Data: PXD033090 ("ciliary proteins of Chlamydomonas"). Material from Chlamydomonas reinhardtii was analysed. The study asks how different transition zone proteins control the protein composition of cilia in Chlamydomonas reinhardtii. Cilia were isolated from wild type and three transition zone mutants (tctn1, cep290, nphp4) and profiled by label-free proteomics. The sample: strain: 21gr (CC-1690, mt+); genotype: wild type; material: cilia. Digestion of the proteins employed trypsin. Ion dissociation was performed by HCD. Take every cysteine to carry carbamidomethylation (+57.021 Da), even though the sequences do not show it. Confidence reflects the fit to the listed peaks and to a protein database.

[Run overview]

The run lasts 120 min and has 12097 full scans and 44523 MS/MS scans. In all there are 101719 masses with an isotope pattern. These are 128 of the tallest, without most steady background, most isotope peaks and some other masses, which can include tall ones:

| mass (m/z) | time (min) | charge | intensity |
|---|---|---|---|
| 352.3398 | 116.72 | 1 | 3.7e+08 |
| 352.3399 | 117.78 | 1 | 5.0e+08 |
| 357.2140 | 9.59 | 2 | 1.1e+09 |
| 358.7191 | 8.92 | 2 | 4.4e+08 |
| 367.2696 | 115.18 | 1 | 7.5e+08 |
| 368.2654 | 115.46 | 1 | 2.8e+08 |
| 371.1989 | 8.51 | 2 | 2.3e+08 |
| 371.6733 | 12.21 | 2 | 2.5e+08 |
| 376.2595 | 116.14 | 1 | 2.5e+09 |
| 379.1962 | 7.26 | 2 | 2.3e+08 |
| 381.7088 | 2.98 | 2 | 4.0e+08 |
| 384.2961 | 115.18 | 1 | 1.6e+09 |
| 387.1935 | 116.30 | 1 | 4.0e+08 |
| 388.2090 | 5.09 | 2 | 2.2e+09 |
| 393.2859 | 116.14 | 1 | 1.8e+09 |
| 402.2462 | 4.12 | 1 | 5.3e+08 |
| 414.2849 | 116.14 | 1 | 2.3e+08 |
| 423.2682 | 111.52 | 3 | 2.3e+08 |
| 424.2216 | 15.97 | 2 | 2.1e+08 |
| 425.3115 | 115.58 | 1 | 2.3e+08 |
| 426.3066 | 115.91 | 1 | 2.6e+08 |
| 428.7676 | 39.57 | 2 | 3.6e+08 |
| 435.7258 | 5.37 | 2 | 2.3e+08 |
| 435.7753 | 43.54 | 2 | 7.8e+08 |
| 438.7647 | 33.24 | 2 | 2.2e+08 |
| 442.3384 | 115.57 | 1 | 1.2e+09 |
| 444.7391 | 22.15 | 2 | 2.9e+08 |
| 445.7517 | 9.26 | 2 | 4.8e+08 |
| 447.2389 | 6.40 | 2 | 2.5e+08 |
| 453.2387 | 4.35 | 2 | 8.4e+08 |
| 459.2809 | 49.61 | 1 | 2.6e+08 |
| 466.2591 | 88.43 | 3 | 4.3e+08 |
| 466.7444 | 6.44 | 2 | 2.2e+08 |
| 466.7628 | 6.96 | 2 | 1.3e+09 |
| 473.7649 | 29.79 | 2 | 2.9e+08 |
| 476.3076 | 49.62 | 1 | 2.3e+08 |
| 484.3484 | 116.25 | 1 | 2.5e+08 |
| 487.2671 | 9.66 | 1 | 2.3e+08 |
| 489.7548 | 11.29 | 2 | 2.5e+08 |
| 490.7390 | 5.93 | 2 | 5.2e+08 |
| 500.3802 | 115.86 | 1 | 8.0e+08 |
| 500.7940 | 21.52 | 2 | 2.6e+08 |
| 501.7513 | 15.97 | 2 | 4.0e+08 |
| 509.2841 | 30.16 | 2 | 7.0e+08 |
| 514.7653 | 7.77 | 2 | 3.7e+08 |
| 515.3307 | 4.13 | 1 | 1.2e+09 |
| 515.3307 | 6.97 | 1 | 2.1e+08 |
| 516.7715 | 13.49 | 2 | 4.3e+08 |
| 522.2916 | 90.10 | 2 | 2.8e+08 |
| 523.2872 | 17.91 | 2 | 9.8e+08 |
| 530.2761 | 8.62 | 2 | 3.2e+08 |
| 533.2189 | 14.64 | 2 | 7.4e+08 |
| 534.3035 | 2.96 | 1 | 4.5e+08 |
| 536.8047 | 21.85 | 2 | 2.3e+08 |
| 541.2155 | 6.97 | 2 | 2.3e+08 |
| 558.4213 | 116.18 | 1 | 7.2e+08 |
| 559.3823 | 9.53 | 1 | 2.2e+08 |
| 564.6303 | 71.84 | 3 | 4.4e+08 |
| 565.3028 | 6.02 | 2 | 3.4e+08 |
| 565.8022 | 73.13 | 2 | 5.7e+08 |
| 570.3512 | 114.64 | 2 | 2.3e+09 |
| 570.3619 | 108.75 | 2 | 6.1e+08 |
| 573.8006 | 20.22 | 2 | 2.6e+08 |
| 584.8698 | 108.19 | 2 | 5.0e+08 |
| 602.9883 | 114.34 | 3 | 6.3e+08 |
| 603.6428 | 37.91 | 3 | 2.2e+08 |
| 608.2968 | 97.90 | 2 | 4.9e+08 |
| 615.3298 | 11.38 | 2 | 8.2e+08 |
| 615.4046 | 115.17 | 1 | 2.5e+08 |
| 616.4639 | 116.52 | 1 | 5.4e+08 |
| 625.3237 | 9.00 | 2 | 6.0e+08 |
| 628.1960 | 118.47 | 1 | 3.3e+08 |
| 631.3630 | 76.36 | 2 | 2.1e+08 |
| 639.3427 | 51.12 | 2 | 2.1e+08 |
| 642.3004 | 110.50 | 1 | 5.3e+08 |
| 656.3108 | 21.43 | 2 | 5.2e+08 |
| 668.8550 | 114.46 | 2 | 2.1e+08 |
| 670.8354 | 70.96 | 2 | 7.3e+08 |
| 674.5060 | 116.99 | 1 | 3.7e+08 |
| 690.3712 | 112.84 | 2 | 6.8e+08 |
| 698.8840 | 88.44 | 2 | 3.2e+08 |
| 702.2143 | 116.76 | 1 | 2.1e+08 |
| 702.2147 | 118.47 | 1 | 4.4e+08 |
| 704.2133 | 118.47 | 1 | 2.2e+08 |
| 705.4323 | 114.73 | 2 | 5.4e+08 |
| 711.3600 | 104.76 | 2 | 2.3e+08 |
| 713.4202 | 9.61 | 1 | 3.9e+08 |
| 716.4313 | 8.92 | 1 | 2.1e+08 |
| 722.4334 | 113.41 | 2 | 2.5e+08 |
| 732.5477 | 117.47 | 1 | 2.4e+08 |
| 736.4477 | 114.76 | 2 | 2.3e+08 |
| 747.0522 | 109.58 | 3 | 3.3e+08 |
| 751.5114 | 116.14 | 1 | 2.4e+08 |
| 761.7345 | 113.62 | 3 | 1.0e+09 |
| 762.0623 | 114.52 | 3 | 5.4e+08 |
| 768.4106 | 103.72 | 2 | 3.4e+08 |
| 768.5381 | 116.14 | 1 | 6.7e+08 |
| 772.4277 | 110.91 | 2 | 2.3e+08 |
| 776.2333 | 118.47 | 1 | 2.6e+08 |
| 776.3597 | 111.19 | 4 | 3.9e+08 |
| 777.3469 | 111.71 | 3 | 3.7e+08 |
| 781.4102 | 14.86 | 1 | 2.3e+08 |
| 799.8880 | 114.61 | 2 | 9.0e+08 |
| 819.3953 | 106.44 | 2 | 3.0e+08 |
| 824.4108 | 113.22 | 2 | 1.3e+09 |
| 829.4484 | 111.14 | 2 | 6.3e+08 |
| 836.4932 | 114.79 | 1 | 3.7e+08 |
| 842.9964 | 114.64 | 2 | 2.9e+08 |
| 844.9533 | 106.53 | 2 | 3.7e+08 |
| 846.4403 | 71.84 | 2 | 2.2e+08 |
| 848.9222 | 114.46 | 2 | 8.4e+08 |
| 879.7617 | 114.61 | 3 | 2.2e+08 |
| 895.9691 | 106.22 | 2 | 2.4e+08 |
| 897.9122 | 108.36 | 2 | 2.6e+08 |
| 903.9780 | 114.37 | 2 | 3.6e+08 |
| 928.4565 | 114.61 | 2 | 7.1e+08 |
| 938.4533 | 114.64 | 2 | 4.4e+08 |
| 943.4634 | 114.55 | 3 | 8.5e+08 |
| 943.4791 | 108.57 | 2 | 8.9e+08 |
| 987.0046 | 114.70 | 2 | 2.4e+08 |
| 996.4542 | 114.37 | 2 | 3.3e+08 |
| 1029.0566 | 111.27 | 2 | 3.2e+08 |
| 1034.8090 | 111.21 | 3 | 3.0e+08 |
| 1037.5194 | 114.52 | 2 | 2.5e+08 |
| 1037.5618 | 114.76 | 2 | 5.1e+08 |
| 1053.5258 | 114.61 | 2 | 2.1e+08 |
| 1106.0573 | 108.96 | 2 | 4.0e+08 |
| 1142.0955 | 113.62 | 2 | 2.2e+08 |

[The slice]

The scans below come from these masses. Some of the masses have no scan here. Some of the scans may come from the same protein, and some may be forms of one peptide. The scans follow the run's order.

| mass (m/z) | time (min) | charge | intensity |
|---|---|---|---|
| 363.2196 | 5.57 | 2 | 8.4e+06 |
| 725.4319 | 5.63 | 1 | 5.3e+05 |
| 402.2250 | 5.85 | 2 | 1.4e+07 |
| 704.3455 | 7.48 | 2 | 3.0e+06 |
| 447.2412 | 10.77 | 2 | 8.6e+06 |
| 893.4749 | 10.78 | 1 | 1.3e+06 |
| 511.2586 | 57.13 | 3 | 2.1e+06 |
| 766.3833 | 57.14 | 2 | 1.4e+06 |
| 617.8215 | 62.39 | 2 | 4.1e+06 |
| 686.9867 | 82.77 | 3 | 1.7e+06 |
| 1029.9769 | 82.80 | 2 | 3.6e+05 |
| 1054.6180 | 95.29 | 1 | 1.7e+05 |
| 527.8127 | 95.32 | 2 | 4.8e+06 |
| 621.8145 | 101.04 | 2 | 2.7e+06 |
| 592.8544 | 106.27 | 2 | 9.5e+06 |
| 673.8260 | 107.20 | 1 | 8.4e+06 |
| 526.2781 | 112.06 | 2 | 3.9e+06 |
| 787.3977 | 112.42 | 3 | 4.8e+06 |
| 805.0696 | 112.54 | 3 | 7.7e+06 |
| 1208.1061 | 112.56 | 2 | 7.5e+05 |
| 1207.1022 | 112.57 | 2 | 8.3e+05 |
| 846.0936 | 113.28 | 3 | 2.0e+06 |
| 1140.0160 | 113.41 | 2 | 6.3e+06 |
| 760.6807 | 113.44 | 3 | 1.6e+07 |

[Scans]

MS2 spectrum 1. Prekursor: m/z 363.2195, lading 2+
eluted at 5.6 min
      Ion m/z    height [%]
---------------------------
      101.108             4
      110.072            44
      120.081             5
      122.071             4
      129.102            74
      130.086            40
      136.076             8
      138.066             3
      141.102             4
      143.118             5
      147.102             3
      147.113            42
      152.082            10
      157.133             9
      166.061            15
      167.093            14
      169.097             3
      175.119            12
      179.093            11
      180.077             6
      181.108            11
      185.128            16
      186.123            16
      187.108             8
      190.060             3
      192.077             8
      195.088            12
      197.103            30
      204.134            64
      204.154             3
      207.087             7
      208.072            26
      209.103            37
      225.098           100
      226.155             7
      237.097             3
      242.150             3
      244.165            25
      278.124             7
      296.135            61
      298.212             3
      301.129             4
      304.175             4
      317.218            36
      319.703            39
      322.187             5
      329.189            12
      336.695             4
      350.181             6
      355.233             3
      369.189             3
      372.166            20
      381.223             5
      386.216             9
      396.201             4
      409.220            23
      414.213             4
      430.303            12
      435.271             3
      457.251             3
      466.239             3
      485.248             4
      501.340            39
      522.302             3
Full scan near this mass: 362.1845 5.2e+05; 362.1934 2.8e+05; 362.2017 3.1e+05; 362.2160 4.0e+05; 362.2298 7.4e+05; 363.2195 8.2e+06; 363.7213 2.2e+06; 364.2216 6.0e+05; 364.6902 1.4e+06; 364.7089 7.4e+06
Peak annotations:
m/z 147.113: y1
m/z 204.134: y2
m/z 317.218: y3
m/z 430.303: y4
m/z 501.340: y5
m/z 319.703: y6++
m/z 225.098: b2
m/z 296.135: b3
m/z 409.220: b4
m/z 522.302: b5
m/z 129.102: y1-H2O
m/z 130.086: y1-NH3
m/z 186.123: y2-H2O
m/z 187.108: y2-NH3
m/z 207.087: b2-H2O
m/z 278.124: b3-H2O
m/z 197.103: a2
m/z 381.223: a4
m/z 157.133: internal AL-CO
m/z 181.108: internal HA-CO
m/z 185.128: internal AL
m/z 209.103: internal HA
m/z 298.212: internal ALL
m/z 322.187: internal HAL
m/z 355.233: internal ALLG
m/z 435.271: internal HALL
m/z 101.108: K immonium
m/z 110.072: H immonium
Candidate peptides:
#1 SHALLGK | confident, 99%

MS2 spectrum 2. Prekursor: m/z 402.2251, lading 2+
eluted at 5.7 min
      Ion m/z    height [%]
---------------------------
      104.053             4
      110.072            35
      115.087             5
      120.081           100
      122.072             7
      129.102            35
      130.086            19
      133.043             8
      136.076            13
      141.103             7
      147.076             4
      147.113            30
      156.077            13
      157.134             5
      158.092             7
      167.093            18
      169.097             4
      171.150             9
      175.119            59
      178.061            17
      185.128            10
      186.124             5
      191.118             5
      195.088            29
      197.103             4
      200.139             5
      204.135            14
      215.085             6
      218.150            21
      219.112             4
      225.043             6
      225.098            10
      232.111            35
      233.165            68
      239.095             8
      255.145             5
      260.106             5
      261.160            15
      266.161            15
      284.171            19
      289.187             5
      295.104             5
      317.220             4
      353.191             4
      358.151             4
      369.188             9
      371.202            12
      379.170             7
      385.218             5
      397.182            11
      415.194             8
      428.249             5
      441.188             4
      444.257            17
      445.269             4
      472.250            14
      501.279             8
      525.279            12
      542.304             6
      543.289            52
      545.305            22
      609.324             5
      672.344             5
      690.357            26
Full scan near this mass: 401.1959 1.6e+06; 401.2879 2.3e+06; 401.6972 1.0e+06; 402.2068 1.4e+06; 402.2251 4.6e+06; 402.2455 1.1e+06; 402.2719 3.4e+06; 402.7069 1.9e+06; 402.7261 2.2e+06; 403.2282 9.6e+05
Peak annotations:
m/z 147.113: y1
m/z 284.171: y2
m/z 371.202: y3
m/z 472.250: y4
m/z 543.289: y5
m/z 690.357: y6
m/z 261.160: b2
m/z 129.102: y1-H2O
m/z 130.086: y1-NH3
m/z 266.161: y2-H2O
m/z 353.191: y3-H2O
m/z 525.279: y5-H2O
m/z 672.344: y6-H2O
m/z 233.165: a2
m/z 191.118: internal FA-CO
m/z 197.103: internal SH-CO
m/z 219.112: internal FA
m/z 225.098: internal SH
m/z 397.182: internal ATSH
m/z 110.072: H immonium
m/z 120.081: F immonium
Candidate peptides:
#1 LFATSHK | confident, 99%

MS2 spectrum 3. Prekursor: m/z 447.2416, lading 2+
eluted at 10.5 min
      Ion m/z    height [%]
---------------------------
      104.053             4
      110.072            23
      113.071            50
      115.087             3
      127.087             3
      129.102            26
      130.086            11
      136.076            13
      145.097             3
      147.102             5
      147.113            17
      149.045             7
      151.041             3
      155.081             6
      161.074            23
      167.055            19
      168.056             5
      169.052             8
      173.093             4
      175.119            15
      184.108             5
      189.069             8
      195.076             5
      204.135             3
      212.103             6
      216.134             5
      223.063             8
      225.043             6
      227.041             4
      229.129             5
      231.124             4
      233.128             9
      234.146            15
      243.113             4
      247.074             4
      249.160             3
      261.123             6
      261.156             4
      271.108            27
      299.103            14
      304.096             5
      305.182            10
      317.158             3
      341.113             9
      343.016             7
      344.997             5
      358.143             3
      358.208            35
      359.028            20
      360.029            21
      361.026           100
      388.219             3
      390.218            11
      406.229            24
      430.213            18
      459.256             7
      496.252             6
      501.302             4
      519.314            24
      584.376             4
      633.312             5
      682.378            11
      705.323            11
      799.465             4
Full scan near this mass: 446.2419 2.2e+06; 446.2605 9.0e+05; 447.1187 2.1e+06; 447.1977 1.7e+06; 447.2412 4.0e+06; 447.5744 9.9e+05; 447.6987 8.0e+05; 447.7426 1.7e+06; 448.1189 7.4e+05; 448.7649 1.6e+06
Peak annotations:
m/z 147.113: y1
m/z 234.146: y2
m/z 305.182: y3
m/z 406.229: y4
m/z 519.314: y5
m/z 682.378: y6
m/z 390.218: y7++
m/z 212.103: b2
m/z 129.102: y1-H2O
m/z 130.086: y1-NH3
m/z 216.134: y2-H2O
m/z 388.219: y4-H2O
m/z 501.302: y5-H2O
m/z 195.076: b2-NH3
m/z 358.143: b3-NH3
m/z 184.108: a2
m/z 136.076: Y immonium
Candidate peptides:
#1 NPYLTASK | confident, 99%
Probably co-isolated: GMDMTPGGK [z=2] - b2 189.069, y2 204.135, y3 261.156, b3 304.096, y4 358.208, y5 459.256, y7 705.323

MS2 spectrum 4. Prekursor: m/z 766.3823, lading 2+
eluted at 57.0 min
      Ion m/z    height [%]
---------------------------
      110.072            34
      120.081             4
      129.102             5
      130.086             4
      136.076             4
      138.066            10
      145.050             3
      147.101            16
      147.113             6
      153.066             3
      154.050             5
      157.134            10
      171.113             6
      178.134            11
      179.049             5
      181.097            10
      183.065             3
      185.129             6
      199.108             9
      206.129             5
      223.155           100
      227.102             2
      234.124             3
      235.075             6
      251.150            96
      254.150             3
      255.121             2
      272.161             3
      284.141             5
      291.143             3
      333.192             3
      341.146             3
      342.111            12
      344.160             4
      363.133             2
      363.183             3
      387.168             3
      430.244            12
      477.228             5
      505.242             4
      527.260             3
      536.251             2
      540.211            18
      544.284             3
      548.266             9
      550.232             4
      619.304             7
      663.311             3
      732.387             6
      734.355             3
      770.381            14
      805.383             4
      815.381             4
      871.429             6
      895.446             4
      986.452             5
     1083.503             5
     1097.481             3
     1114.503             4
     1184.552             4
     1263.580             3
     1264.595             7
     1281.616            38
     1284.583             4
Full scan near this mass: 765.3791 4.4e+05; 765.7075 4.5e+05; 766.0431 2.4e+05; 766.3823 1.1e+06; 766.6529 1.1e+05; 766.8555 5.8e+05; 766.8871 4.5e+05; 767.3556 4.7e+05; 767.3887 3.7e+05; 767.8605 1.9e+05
Peak annotations:
m/z 147.113: y1
m/z 363.183: y3
m/z 477.228: y4
m/z 548.266: y5
m/z 619.304: y6
m/z 732.387: y7
m/z 895.446: y8
m/z 1083.503: y10
m/z 1184.552: y11
m/z 1281.616: y12
m/z 251.150: b2
m/z 129.102: y1-H2O
m/z 130.086: y1-NH3
m/z 505.242: y9-NH3++
m/z 1263.580: y12-H2O
m/z 1264.595: y12-NH3
m/z 223.155: a2
m/z 171.113: internal PT-CO
m/z 181.097: internal PT-H2O
m/z 199.108: internal PT
m/z 387.168: internal PTGM
m/z 550.232: internal PTGMY
m/z 663.311: internal PTGMYL
m/z 110.072: H immonium
m/z 136.076: Y immonium
Candidate peptides:
#1 HLPTGMYLAANSEK | confident, 99%
Probably co-isolated: ALSM[Oxidation]QDTPENPWK [z=2] - b2 185.129, b3 272.161, y2 333.192, y3 430.244, y4 544.284, y6 770.381, y7 871.429, y8 986.452

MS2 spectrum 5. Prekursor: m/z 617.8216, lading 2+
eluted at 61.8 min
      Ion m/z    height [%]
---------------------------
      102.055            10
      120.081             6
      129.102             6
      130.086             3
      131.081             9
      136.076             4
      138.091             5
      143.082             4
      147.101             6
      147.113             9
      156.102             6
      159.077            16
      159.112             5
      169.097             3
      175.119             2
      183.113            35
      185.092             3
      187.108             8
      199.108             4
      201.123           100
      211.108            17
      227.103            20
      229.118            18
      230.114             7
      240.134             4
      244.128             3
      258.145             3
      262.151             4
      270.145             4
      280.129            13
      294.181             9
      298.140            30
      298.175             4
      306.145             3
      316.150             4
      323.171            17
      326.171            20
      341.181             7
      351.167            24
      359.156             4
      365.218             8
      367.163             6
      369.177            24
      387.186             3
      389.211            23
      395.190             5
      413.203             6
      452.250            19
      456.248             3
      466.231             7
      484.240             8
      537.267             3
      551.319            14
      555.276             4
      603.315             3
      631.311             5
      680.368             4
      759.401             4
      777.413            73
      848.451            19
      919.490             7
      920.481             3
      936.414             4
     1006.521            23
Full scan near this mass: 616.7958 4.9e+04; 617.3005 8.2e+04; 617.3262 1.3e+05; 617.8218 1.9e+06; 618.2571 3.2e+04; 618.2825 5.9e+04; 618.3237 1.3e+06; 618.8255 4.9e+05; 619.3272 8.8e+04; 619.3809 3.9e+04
Peak annotations:
m/z 147.113: y1
m/z 294.181: y2
m/z 365.218: y3
m/z 452.250: y4
m/z 551.319: y5
m/z 680.368: y6
m/z 777.413: y7
m/z 389.211: y7++
m/z 848.451: y8
m/z 919.490: y9
m/z 1006.521: y10
m/z 229.118: b2
m/z 316.150: b3
m/z 387.186: b4
m/z 555.276: b6
m/z 129.102: y1-H2O
m/z 130.086: y1-NH3
m/z 759.401: y7-H2O
m/z 211.108: b2-H2O
m/z 298.140: b3-H2O
m/z 369.177: b4-H2O
m/z 537.267: b6-H2O
m/z 102.055: a1
m/z 201.123: a2
m/z 131.081: internal SA-CO
m/z 143.082: internal AA
m/z 159.077: internal SA
m/z 159.112: internal VS-CO
m/z 169.097: internal AP
m/z 187.108: internal VS
m/z 199.108: internal PE-CO
m/z 227.103: internal PE
m/z 230.114: internal SAA
m/z 240.134: internal AAP
m/z 258.145: internal VSA
m/z 306.145: internal SAF
m/z 326.171: internal PEV
m/z 413.203: internal PEVS
m/z 484.240: internal PEVSA
m/z 631.311: internal PEVSAF
m/z 120.081: F immonium
Candidate peptides:
#1 EVSAAPEVSAFK | confident, 99%

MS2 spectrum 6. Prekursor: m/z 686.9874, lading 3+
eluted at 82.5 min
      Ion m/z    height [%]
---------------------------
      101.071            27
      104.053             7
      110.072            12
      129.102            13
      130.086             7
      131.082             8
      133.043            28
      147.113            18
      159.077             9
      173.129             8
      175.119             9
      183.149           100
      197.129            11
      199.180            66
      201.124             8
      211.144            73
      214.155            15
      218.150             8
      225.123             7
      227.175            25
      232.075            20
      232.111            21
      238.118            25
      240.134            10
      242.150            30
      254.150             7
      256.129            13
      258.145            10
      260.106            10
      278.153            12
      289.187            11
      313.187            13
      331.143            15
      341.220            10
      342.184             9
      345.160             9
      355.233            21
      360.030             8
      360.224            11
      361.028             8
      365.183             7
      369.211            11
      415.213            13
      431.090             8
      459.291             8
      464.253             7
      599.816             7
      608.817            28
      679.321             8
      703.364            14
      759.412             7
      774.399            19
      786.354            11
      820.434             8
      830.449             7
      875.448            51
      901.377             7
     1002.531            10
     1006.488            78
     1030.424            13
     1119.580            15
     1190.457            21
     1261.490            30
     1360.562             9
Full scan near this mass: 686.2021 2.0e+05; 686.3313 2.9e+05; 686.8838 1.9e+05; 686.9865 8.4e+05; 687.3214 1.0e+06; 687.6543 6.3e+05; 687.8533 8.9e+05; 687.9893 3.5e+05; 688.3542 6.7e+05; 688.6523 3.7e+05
Peak annotations:
m/z 147.113: y1
m/z 278.153: y2
m/z 415.213: y3
m/z 786.354: y6
m/z 901.377: y7
m/z 1030.424: y8
m/z 1190.457: y9
m/z 1261.490: y10
m/z 1360.562: y11
m/z 227.175: b2
m/z 355.233: b3
m/z 129.102: y1-H2O
m/z 130.086: y1-NH3
m/z 199.180: a2
m/z 313.187: internal QLA
m/z 331.143: internal ACV
m/z 345.160: internal LAC
m/z 101.071: Q immonium
m/z 104.053: M immonium
m/z 110.072: H immonium
m/z 133.043: C(cam) immonium
Candidate peptides:
#1 ILQLACVACEDNQEHMK | confident, 99%
Probably co-isolated: ASPIMTAEDVAAAK [z=2] - b2 159.077, y2 218.150, b3 256.129, y3 289.187, y4 360.224, b4 369.211, y5 459.291, y7 703.364, y8 774.399, y9 875.448, y10 1006.488

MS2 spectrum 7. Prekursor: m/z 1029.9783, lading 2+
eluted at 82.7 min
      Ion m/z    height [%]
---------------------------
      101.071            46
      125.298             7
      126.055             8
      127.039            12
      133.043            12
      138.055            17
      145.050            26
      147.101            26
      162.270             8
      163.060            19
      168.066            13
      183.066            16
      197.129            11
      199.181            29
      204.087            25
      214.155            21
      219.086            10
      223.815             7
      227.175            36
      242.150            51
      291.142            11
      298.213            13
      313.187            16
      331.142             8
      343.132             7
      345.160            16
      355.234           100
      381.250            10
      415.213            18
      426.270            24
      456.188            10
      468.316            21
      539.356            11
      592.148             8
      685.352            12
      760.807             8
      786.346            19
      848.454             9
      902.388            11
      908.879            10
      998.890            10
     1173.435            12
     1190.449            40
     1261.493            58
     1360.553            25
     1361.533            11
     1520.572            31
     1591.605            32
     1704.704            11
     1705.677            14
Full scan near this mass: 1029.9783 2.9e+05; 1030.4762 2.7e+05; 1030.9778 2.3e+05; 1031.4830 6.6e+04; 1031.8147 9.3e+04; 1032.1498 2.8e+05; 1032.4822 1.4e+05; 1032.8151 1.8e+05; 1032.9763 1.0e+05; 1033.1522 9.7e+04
The same neutral mass as scan 6, at another charge and at about the same time. The peaks in common include scan 6's b2, b3, y3, y6, y9, y10 and y11.
Peak annotations:
m/z 415.213: y3
m/z 786.346: y6
m/z 1190.449: y9
m/z 1261.493: y10
m/z 1360.553: y11
m/z 1520.572: y12
m/z 760.807: y12++
m/z 1591.605: y13
m/z 1704.704: y14
m/z 227.175: b2
m/z 355.234: b3
m/z 468.316: b4
m/z 539.356: b5
m/z 1173.435: y9-NH3
m/z 199.181: a2
m/z 214.155: internal LQ-CO
m/z 242.150: internal LQ
m/z 313.187: internal QLA
m/z 331.142: internal ACV
m/z 345.160: internal LAC
m/z 426.270: internal LQLA
m/z 101.071: Q immonium
m/z 133.043: C(cam) immonium
Candidate peptides:
#1 ILQLACVACEDNQEHMK | confident, 99%

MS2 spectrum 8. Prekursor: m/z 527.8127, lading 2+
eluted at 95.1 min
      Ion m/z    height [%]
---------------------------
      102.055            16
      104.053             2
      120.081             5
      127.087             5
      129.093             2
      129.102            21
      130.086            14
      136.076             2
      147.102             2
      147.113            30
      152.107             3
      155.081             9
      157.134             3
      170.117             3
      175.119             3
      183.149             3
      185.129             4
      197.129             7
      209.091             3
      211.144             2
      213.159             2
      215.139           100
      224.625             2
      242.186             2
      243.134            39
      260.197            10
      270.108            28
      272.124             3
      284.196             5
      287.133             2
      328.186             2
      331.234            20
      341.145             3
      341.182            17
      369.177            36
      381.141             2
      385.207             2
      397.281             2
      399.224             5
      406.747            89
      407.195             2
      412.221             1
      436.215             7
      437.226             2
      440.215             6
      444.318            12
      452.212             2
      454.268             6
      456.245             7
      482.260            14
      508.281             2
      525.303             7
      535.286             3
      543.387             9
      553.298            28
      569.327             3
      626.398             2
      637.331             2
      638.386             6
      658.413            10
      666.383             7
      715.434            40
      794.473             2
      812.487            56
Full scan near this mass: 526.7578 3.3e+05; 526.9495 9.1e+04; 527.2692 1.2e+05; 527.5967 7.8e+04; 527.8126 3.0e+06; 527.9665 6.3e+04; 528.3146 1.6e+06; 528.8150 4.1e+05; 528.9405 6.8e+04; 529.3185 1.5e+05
Peak annotations:
m/z 147.113: y1
m/z 260.197: y2
m/z 331.234: y3
m/z 444.318: y4
m/z 543.387: y5
m/z 658.413: y6
m/z 715.434: y7
m/z 812.487: y8
m/z 406.747: y8++
m/z 243.134: b2
m/z 129.102: y1-H2O
m/z 130.086: y1-NH3
m/z 242.186: y2-H2O
m/z 794.473: y8-H2O
m/z 215.139: a2
m/z 127.087: internal PG-CO
m/z 155.081: internal PG
m/z 157.134: internal IA-CO
m/z 185.129: internal IA
m/z 213.159: internal VI
m/z 270.108: internal PGD
m/z 272.124: internal GDV
m/z 284.196: internal VIA
m/z 328.186: internal DVI
m/z 369.177: internal PGDV
m/z 385.207: internal GDVI
m/z 397.281: internal VIAL
m/z 399.224: internal DVIA
m/z 482.260: internal PGDVI
m/z 553.298: internal PGDVIA
m/z 102.055: E immonium
Candidate peptides:
#1 LEPGDVIALK | confident, 99%

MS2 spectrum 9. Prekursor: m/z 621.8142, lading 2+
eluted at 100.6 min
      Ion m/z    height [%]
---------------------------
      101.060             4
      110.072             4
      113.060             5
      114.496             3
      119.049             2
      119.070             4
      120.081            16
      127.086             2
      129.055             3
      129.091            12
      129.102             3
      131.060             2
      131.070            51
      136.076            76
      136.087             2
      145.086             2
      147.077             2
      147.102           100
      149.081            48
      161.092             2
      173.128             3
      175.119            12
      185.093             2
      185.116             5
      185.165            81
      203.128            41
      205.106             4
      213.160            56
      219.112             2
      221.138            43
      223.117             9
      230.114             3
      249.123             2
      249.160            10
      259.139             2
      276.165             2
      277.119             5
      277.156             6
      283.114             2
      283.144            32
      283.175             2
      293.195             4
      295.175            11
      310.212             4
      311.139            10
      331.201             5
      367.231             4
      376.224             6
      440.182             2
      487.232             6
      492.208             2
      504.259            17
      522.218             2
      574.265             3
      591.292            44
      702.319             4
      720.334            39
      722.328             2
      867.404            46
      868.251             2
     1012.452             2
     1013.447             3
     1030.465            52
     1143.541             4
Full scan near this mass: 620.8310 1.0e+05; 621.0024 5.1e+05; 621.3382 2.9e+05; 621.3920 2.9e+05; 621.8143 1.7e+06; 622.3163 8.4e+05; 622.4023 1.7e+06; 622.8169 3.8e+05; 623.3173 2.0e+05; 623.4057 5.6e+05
Peak annotations:
m/z 175.119: y1
m/z 276.165: y2
m/z 504.259: y4
m/z 591.292: y5
m/z 720.334: y6
m/z 867.404: y7
m/z 1030.465: y8
m/z 1143.541: y9
m/z 213.160: b2
m/z 376.224: b3
m/z 259.139: y2-NH3
m/z 487.232: y4-NH3
m/z 574.265: y5-NH3
m/z 702.319: y6-H2O
m/z 1012.452: y8-H2O
m/z 1013.447: y8-NH3
m/z 185.165: a2
m/z 185.093: internal SP
m/z 249.123: internal FE-CO
m/z 249.160: internal LY-CO
m/z 277.119: internal FE
m/z 277.156: internal LY
m/z 283.144: internal YF-CO
m/z 311.139: internal YF
m/z 440.182: internal YFE
m/z 120.081: F immonium
m/z 136.076: Y immonium
Candidate peptides:
#1 VLYFESPMTR | confident, 99%

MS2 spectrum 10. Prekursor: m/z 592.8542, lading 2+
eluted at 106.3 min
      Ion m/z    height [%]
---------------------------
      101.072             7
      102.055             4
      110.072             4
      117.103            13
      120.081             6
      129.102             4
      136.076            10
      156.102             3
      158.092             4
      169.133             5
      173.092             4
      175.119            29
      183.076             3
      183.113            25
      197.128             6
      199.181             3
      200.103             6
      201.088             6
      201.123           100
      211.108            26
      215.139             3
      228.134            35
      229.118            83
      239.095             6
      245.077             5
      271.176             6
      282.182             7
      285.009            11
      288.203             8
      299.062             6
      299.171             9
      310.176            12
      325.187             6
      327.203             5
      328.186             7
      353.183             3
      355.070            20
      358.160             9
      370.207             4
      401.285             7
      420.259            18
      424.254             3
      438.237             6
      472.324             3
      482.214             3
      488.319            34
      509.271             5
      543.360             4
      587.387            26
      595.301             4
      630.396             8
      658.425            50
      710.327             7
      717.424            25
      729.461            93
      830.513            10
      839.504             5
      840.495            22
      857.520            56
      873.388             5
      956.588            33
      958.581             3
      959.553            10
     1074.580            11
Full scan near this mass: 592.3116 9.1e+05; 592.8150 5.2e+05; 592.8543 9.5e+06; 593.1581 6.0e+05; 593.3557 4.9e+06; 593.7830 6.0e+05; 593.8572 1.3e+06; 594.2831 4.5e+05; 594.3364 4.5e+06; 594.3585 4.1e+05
Peak annotations:
m/z 175.119: y1
m/z 288.203: y2
m/z 401.285: y3
m/z 488.319: y4
m/z 587.387: y5
m/z 658.425: y6
m/z 729.461: y7
m/z 857.520: y8
m/z 956.588: y9
m/z 229.118: b2
m/z 328.186: b3
m/z 158.092: y1-NH3
m/z 271.176: y2-NH3
m/z 839.504: y8-H2O
m/z 840.495: y8-NH3
m/z 420.259: y8-H2O++
m/z 211.108: b2-H2O
m/z 310.176: b3-H2O
m/z 438.237: b4-H2O
m/z 509.271: b5-H2O
m/z 102.055: a1
m/z 201.123: a2
m/z 200.103: internal QA
m/z 228.134: internal VQ
m/z 299.171: internal VQA
m/z 327.203: internal VVQ
m/z 370.207: internal VQAA
m/z 101.072: Q immonium
Candidate peptides:
#1 EVVQAAVSLIR | confident, 99%

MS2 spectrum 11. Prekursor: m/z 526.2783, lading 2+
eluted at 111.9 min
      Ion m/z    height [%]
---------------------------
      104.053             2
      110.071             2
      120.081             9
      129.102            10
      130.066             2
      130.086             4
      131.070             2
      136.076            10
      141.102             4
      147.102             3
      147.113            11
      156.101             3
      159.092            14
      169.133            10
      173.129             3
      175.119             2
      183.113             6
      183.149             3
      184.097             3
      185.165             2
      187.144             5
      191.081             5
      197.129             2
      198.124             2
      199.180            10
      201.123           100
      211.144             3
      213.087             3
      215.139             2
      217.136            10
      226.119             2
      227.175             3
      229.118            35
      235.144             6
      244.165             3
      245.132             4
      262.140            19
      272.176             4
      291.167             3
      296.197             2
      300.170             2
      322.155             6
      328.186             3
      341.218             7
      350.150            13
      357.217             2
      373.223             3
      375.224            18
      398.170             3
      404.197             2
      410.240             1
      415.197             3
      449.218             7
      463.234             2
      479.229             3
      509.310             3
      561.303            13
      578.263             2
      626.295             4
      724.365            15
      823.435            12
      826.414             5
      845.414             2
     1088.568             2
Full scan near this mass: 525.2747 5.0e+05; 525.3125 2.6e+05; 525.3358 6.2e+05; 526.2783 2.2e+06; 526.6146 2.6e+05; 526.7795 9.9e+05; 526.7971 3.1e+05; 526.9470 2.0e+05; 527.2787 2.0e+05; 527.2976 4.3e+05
Peak annotations:
m/z 147.113: y1
m/z 262.140: y2
m/z 375.224: y3
m/z 561.303: y4
m/z 724.365: y5
m/z 823.435: y6
m/z 229.118: b2
m/z 328.186: b3
m/z 129.102: y1-H2O
m/z 130.086: y1-NH3
m/z 357.217: y3-H2O
m/z 201.123: a2
m/z 272.176: internal WL-CO
m/z 300.170: internal WL
m/z 322.155: internal YW-CO
m/z 350.150: internal YW
m/z 415.197: internal WLD
m/z 449.218: internal VYW
m/z 463.234: internal YWL
m/z 578.263: internal YWLD
m/z 136.076: Y immonium
m/z 159.092: W immonium
Candidate peptides:
#1 DLVYWLDK | confident, 99%

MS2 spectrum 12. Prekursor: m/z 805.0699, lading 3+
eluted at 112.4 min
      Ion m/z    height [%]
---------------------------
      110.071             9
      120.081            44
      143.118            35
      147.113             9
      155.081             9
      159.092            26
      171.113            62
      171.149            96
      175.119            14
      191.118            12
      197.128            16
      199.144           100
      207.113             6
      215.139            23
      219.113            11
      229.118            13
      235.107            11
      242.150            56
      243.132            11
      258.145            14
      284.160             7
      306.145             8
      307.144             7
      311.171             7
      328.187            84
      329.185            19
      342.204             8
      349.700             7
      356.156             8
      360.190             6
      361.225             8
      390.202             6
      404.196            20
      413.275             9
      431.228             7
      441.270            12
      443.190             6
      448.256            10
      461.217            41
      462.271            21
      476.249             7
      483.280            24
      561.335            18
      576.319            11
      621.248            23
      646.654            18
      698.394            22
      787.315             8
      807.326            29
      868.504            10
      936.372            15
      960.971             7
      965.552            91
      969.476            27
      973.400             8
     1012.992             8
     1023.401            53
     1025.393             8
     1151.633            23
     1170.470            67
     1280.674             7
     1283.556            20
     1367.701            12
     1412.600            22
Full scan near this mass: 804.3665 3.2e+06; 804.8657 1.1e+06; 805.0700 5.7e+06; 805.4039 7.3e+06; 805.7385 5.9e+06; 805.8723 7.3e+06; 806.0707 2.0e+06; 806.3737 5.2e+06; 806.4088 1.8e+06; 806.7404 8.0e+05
Peak annotations:
m/z 175.119: y1
m/z 462.271: y4
m/z 561.335: y5
m/z 698.394: y6
m/z 349.700: y6++
m/z 868.504: y8
m/z 965.552: y9
m/z 483.280: y9++
m/z 1151.633: y10
m/z 576.319: y10++
m/z 1280.674: y11
m/z 1367.701: y12
m/z 969.476: y18++
m/z 1012.992: y19++
m/z 171.113: b2
m/z 242.150: b3
m/z 476.249: b5
m/z 960.971: y18-NH3++
m/z 143.118: a2
m/z 448.256: a5
m/z 306.145: internal AFS
m/z 356.156: internal PGSN
m/z 443.190: internal PGSNS
m/z 110.071: H immonium
m/z 120.081: F immonium
m/z 159.092: W immonium
Candidate peptides:
#1 GLAFSPGSNSQSEWPGLHVSSIR | confident, 99%

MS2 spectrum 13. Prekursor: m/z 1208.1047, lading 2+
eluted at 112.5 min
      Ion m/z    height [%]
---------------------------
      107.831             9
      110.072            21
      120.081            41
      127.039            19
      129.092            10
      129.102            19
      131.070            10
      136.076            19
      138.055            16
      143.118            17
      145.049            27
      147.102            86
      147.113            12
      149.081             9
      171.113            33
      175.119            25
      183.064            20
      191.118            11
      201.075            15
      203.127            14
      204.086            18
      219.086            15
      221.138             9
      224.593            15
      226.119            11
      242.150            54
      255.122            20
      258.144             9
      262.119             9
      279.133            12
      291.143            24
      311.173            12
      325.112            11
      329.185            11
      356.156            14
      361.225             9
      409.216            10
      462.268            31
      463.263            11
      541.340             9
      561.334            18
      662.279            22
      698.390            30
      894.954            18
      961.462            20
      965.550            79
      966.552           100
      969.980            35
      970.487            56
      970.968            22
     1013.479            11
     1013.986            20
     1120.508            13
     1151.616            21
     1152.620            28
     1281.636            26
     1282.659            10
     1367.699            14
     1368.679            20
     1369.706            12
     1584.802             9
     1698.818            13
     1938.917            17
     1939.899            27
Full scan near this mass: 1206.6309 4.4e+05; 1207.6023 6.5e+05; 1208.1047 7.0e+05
Peak annotations:
m/z 175.119: y1
m/z 462.268: y4
m/z 561.334: y5
m/z 698.390: y6
m/z 965.550: y9
m/z 1151.616: y10
m/z 1367.699: y12
m/z 1938.917: y18
m/z 969.980: y18++
m/z 1013.479: y19++
m/z 171.113: b2
m/z 242.150: b3
m/z 961.462: y18-NH3++
m/z 143.118: a2
m/z 110.072: H immonium
m/z 120.081: F immonium
m/z 966.552: y9 isotope
m/z 970.487: y18++ isotope
m/z 1013.986: y19++ isotope
m/z 1152.620: y10 isotope
Candidate peptides:
#1 GLAFSPGSN[Deamidated]SQSEWPGLHVSSIR as its M+1 isotope | tentative, 40%
#2 GLAFSPGSNSQ[Deamidated]SEWPGLHVSSIR as its M+1 isotope | tentative, 40%
#3 GLAFSPGSNSQSEWPGLHVSSIR as its M+2 isotope | doubtful, 10%
A deamidated peptide is hard to tell from a heavier isotope of the unmodified one.

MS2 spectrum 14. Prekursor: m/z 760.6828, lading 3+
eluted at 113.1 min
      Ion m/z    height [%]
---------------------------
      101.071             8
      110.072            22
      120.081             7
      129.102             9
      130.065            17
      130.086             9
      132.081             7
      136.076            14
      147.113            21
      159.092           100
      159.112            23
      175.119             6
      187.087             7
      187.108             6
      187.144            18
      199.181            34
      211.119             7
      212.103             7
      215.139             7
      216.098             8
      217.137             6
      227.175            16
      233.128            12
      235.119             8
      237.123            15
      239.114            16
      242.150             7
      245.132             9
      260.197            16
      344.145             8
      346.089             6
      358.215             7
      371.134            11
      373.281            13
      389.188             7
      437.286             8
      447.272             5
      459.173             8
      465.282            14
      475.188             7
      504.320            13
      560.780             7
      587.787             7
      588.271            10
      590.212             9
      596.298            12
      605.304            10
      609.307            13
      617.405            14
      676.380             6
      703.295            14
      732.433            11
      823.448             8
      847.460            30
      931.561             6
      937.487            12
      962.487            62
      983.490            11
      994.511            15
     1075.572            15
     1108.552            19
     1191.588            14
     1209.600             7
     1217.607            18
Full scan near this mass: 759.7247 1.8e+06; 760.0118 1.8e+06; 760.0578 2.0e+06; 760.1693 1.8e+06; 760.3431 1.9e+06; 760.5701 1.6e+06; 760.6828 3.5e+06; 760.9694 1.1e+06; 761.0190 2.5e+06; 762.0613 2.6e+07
Peak annotations:
m/z 175.119: y1
m/z 983.490: y8
m/z 560.780: y9++
m/z 1217.607: y10
m/z 609.307: y10++
m/z 371.134: b3-H2O
m/z 101.071: Q immonium
m/z 110.072: H immonium
m/z 120.081: F immonium
m/z 136.076: Y immonium
m/z 159.092: W immonium
Candidate peptides:
#1 DSWADTIDSAPHAEYQAVFR as its M+1 isotope | tentative, 60%
#2 another sequence or form | tentative, 40%

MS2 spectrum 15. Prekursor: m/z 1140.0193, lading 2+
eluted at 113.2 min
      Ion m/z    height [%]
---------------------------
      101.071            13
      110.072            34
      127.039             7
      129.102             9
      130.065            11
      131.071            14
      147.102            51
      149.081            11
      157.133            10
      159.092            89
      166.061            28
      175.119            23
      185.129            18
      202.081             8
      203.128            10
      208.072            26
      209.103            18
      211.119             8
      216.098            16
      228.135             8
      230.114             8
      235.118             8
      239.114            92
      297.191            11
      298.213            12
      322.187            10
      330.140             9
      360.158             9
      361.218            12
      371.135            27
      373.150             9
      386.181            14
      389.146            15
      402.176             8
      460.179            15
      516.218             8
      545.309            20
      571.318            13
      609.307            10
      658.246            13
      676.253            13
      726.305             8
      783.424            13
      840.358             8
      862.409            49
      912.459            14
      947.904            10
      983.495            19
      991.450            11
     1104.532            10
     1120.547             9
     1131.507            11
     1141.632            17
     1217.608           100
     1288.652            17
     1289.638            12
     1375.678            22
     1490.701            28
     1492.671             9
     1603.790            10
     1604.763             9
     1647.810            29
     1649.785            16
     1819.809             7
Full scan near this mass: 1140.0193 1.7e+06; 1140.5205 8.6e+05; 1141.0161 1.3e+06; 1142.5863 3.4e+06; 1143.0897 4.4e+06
Peak annotations:
m/z 175.119: y1
m/z 322.187: y2
m/z 912.459: y7
m/z 983.495: y8
m/z 1120.547: y9
m/z 1217.608: y10
m/z 609.307: y10++
m/z 1288.652: y11
m/z 1375.678: y12
m/z 1490.701: y13
m/z 1603.790: y14
m/z 389.146: b3
m/z 460.179: b4
m/z 676.253: b6
m/z 371.135: b3-H2O
m/z 658.246: b6-H2O
m/z 1131.507: p-NH3++
m/z 209.103: internal HA
m/z 235.118: internal PH
m/z 373.150: internal WAD
m/z 101.071: Q immonium
m/z 110.072: H immonium
m/z 159.092: W immonium
Candidate peptides:
#1 DSWADTIDSAPHAEYQAVFR | confident, 99%

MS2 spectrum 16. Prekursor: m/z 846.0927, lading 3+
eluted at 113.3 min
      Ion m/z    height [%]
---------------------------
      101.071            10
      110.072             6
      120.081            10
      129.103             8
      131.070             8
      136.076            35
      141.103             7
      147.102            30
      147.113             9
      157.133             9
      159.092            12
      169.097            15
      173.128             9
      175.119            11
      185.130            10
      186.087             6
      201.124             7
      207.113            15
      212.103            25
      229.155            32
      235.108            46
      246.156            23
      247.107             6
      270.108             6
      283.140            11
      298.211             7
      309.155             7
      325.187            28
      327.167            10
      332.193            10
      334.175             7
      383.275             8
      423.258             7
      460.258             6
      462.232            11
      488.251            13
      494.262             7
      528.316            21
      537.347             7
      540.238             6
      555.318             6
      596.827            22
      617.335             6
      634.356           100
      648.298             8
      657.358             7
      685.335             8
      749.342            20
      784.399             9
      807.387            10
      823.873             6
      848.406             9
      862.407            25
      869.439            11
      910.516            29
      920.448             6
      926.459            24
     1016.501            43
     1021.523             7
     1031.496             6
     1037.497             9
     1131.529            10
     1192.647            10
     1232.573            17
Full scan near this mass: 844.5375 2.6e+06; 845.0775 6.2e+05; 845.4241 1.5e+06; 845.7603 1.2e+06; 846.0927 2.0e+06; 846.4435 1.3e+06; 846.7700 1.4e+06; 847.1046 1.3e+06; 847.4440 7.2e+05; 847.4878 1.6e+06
Peak annotations:
m/z 147.113: y1
m/z 332.193: y3
m/z 528.316: y5
m/z 657.358: y6
m/z 869.439: y8
m/z 926.459: y9
m/z 235.108: b2
m/z 334.175: b3
m/z 129.103: y1-H2O
m/z 1037.497: y10-NH3
m/z 207.113: a2
m/z 270.108: internal GPD
m/z 283.140: internal QGP
m/z 685.335: internal PATTWQ
m/z 101.071: Q immonium
m/z 136.076: Y immonium
m/z 159.092: W immonium
Candidate peptides:
#1 YAVPATTWQVYTVQGPDEPVGQK as its M+2 isotope | fairly confident, 85%
#2 another sequence or form | doubtful, 15%

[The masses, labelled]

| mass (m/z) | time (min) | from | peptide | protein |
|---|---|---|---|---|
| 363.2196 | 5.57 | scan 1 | SHALLGK | MIR domain-containing protein (A0A2K3CTW4) |
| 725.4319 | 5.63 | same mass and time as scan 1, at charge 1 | SHALLGK | MIR domain-containing protein (A0A2K3CTW4) |
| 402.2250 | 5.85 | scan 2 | LFATSHK | MIR domain-containing protein (A0A2K3CTW4) |
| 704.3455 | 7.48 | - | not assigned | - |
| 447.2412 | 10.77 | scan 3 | NPYLTASK | MIR domain-containing protein (A0A2K3CTW4) |
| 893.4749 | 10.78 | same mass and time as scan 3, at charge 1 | NPYLTASK | MIR domain-containing protein (A0A2K3CTW4) |
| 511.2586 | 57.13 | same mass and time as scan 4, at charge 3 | HLPTGMYLAANSEK | MIR domain-containing protein (A0A2K3CTW4) |
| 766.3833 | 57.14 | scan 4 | HLPTGMYLAANSEK | MIR domain-containing protein (A0A2K3CTW4) |
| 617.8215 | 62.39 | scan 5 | EVSAAPEVSAFK | MIR domain-containing protein (A0A2K3CTW4) |
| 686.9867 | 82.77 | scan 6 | ILQLACVACEDNQEHMK | MIR domain-containing protein (A0A2K3CTW4) |
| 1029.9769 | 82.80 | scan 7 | ILQLACVACEDNQEHMK | MIR domain-containing protein (A0A2K3CTW4) |
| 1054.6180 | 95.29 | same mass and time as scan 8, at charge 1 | LEPGDVIALK | MIR domain-containing protein (A0A2K3CTW4) |
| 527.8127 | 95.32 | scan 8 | LEPGDVIALK | MIR domain-containing protein (A0A2K3CTW4) |
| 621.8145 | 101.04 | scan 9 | VLYFESPMTR | MIR domain-containing protein (A0A2K3CTW4) |
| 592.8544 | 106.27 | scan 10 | EVVQAAVSLIR | MIR domain-containing protein (A0A2K3CTW4) |
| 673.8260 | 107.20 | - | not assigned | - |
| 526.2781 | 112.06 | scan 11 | DLVYWLDK | MIR domain-containing protein (A0A2K3CTW4) |
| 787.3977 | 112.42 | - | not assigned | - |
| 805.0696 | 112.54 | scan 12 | GLAFSPGSNSQSEWPGLHVSSIR | MIR domain-containing protein (A0A2K3CTW4) |
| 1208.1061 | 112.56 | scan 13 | GLAFSPGSN[Deamidated]SQSEWPGLHVSSIR as its M+1 isotope (uncertain) | MIR domain-containing protein (A0A2K3CTW4) |
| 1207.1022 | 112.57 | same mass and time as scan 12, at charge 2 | GLAFSPGSNSQSEWPGLHVSSIR | MIR domain-containing protein (A0A2K3CTW4) |
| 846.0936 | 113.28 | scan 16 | YAVPATTWQVYTVQGPDEPVGQK as its M+2 isotope | MIR domain-containing protein (A0A2K3CTW4) |
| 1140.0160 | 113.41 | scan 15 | DSWADTIDSAPHAEYQAVFR | MIR domain-containing protein (A0A2K3CTW4) |
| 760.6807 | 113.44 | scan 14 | DSWADTIDSAPHAEYQAVFR as its M+1 isotope (uncertain) | MIR domain-containing protein (A0A2K3CTW4), if the peptide is right |

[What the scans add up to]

- Scans 1, 2, 3, 4, 5, 6, 7, 8, 9, 10, 11, 12, 13, 15 and 16: 13 peptides of MIR domain-containing protein (CHLRE_16g665450v5, A0A2K3CTW4). These scans cover residues 218-250, 265-284, 340-349, 387-400, 484-506, 640-667, 686-692, 695-701, 713-729 and 766-776 of its 3210 residues. Scan 14 may belong here too.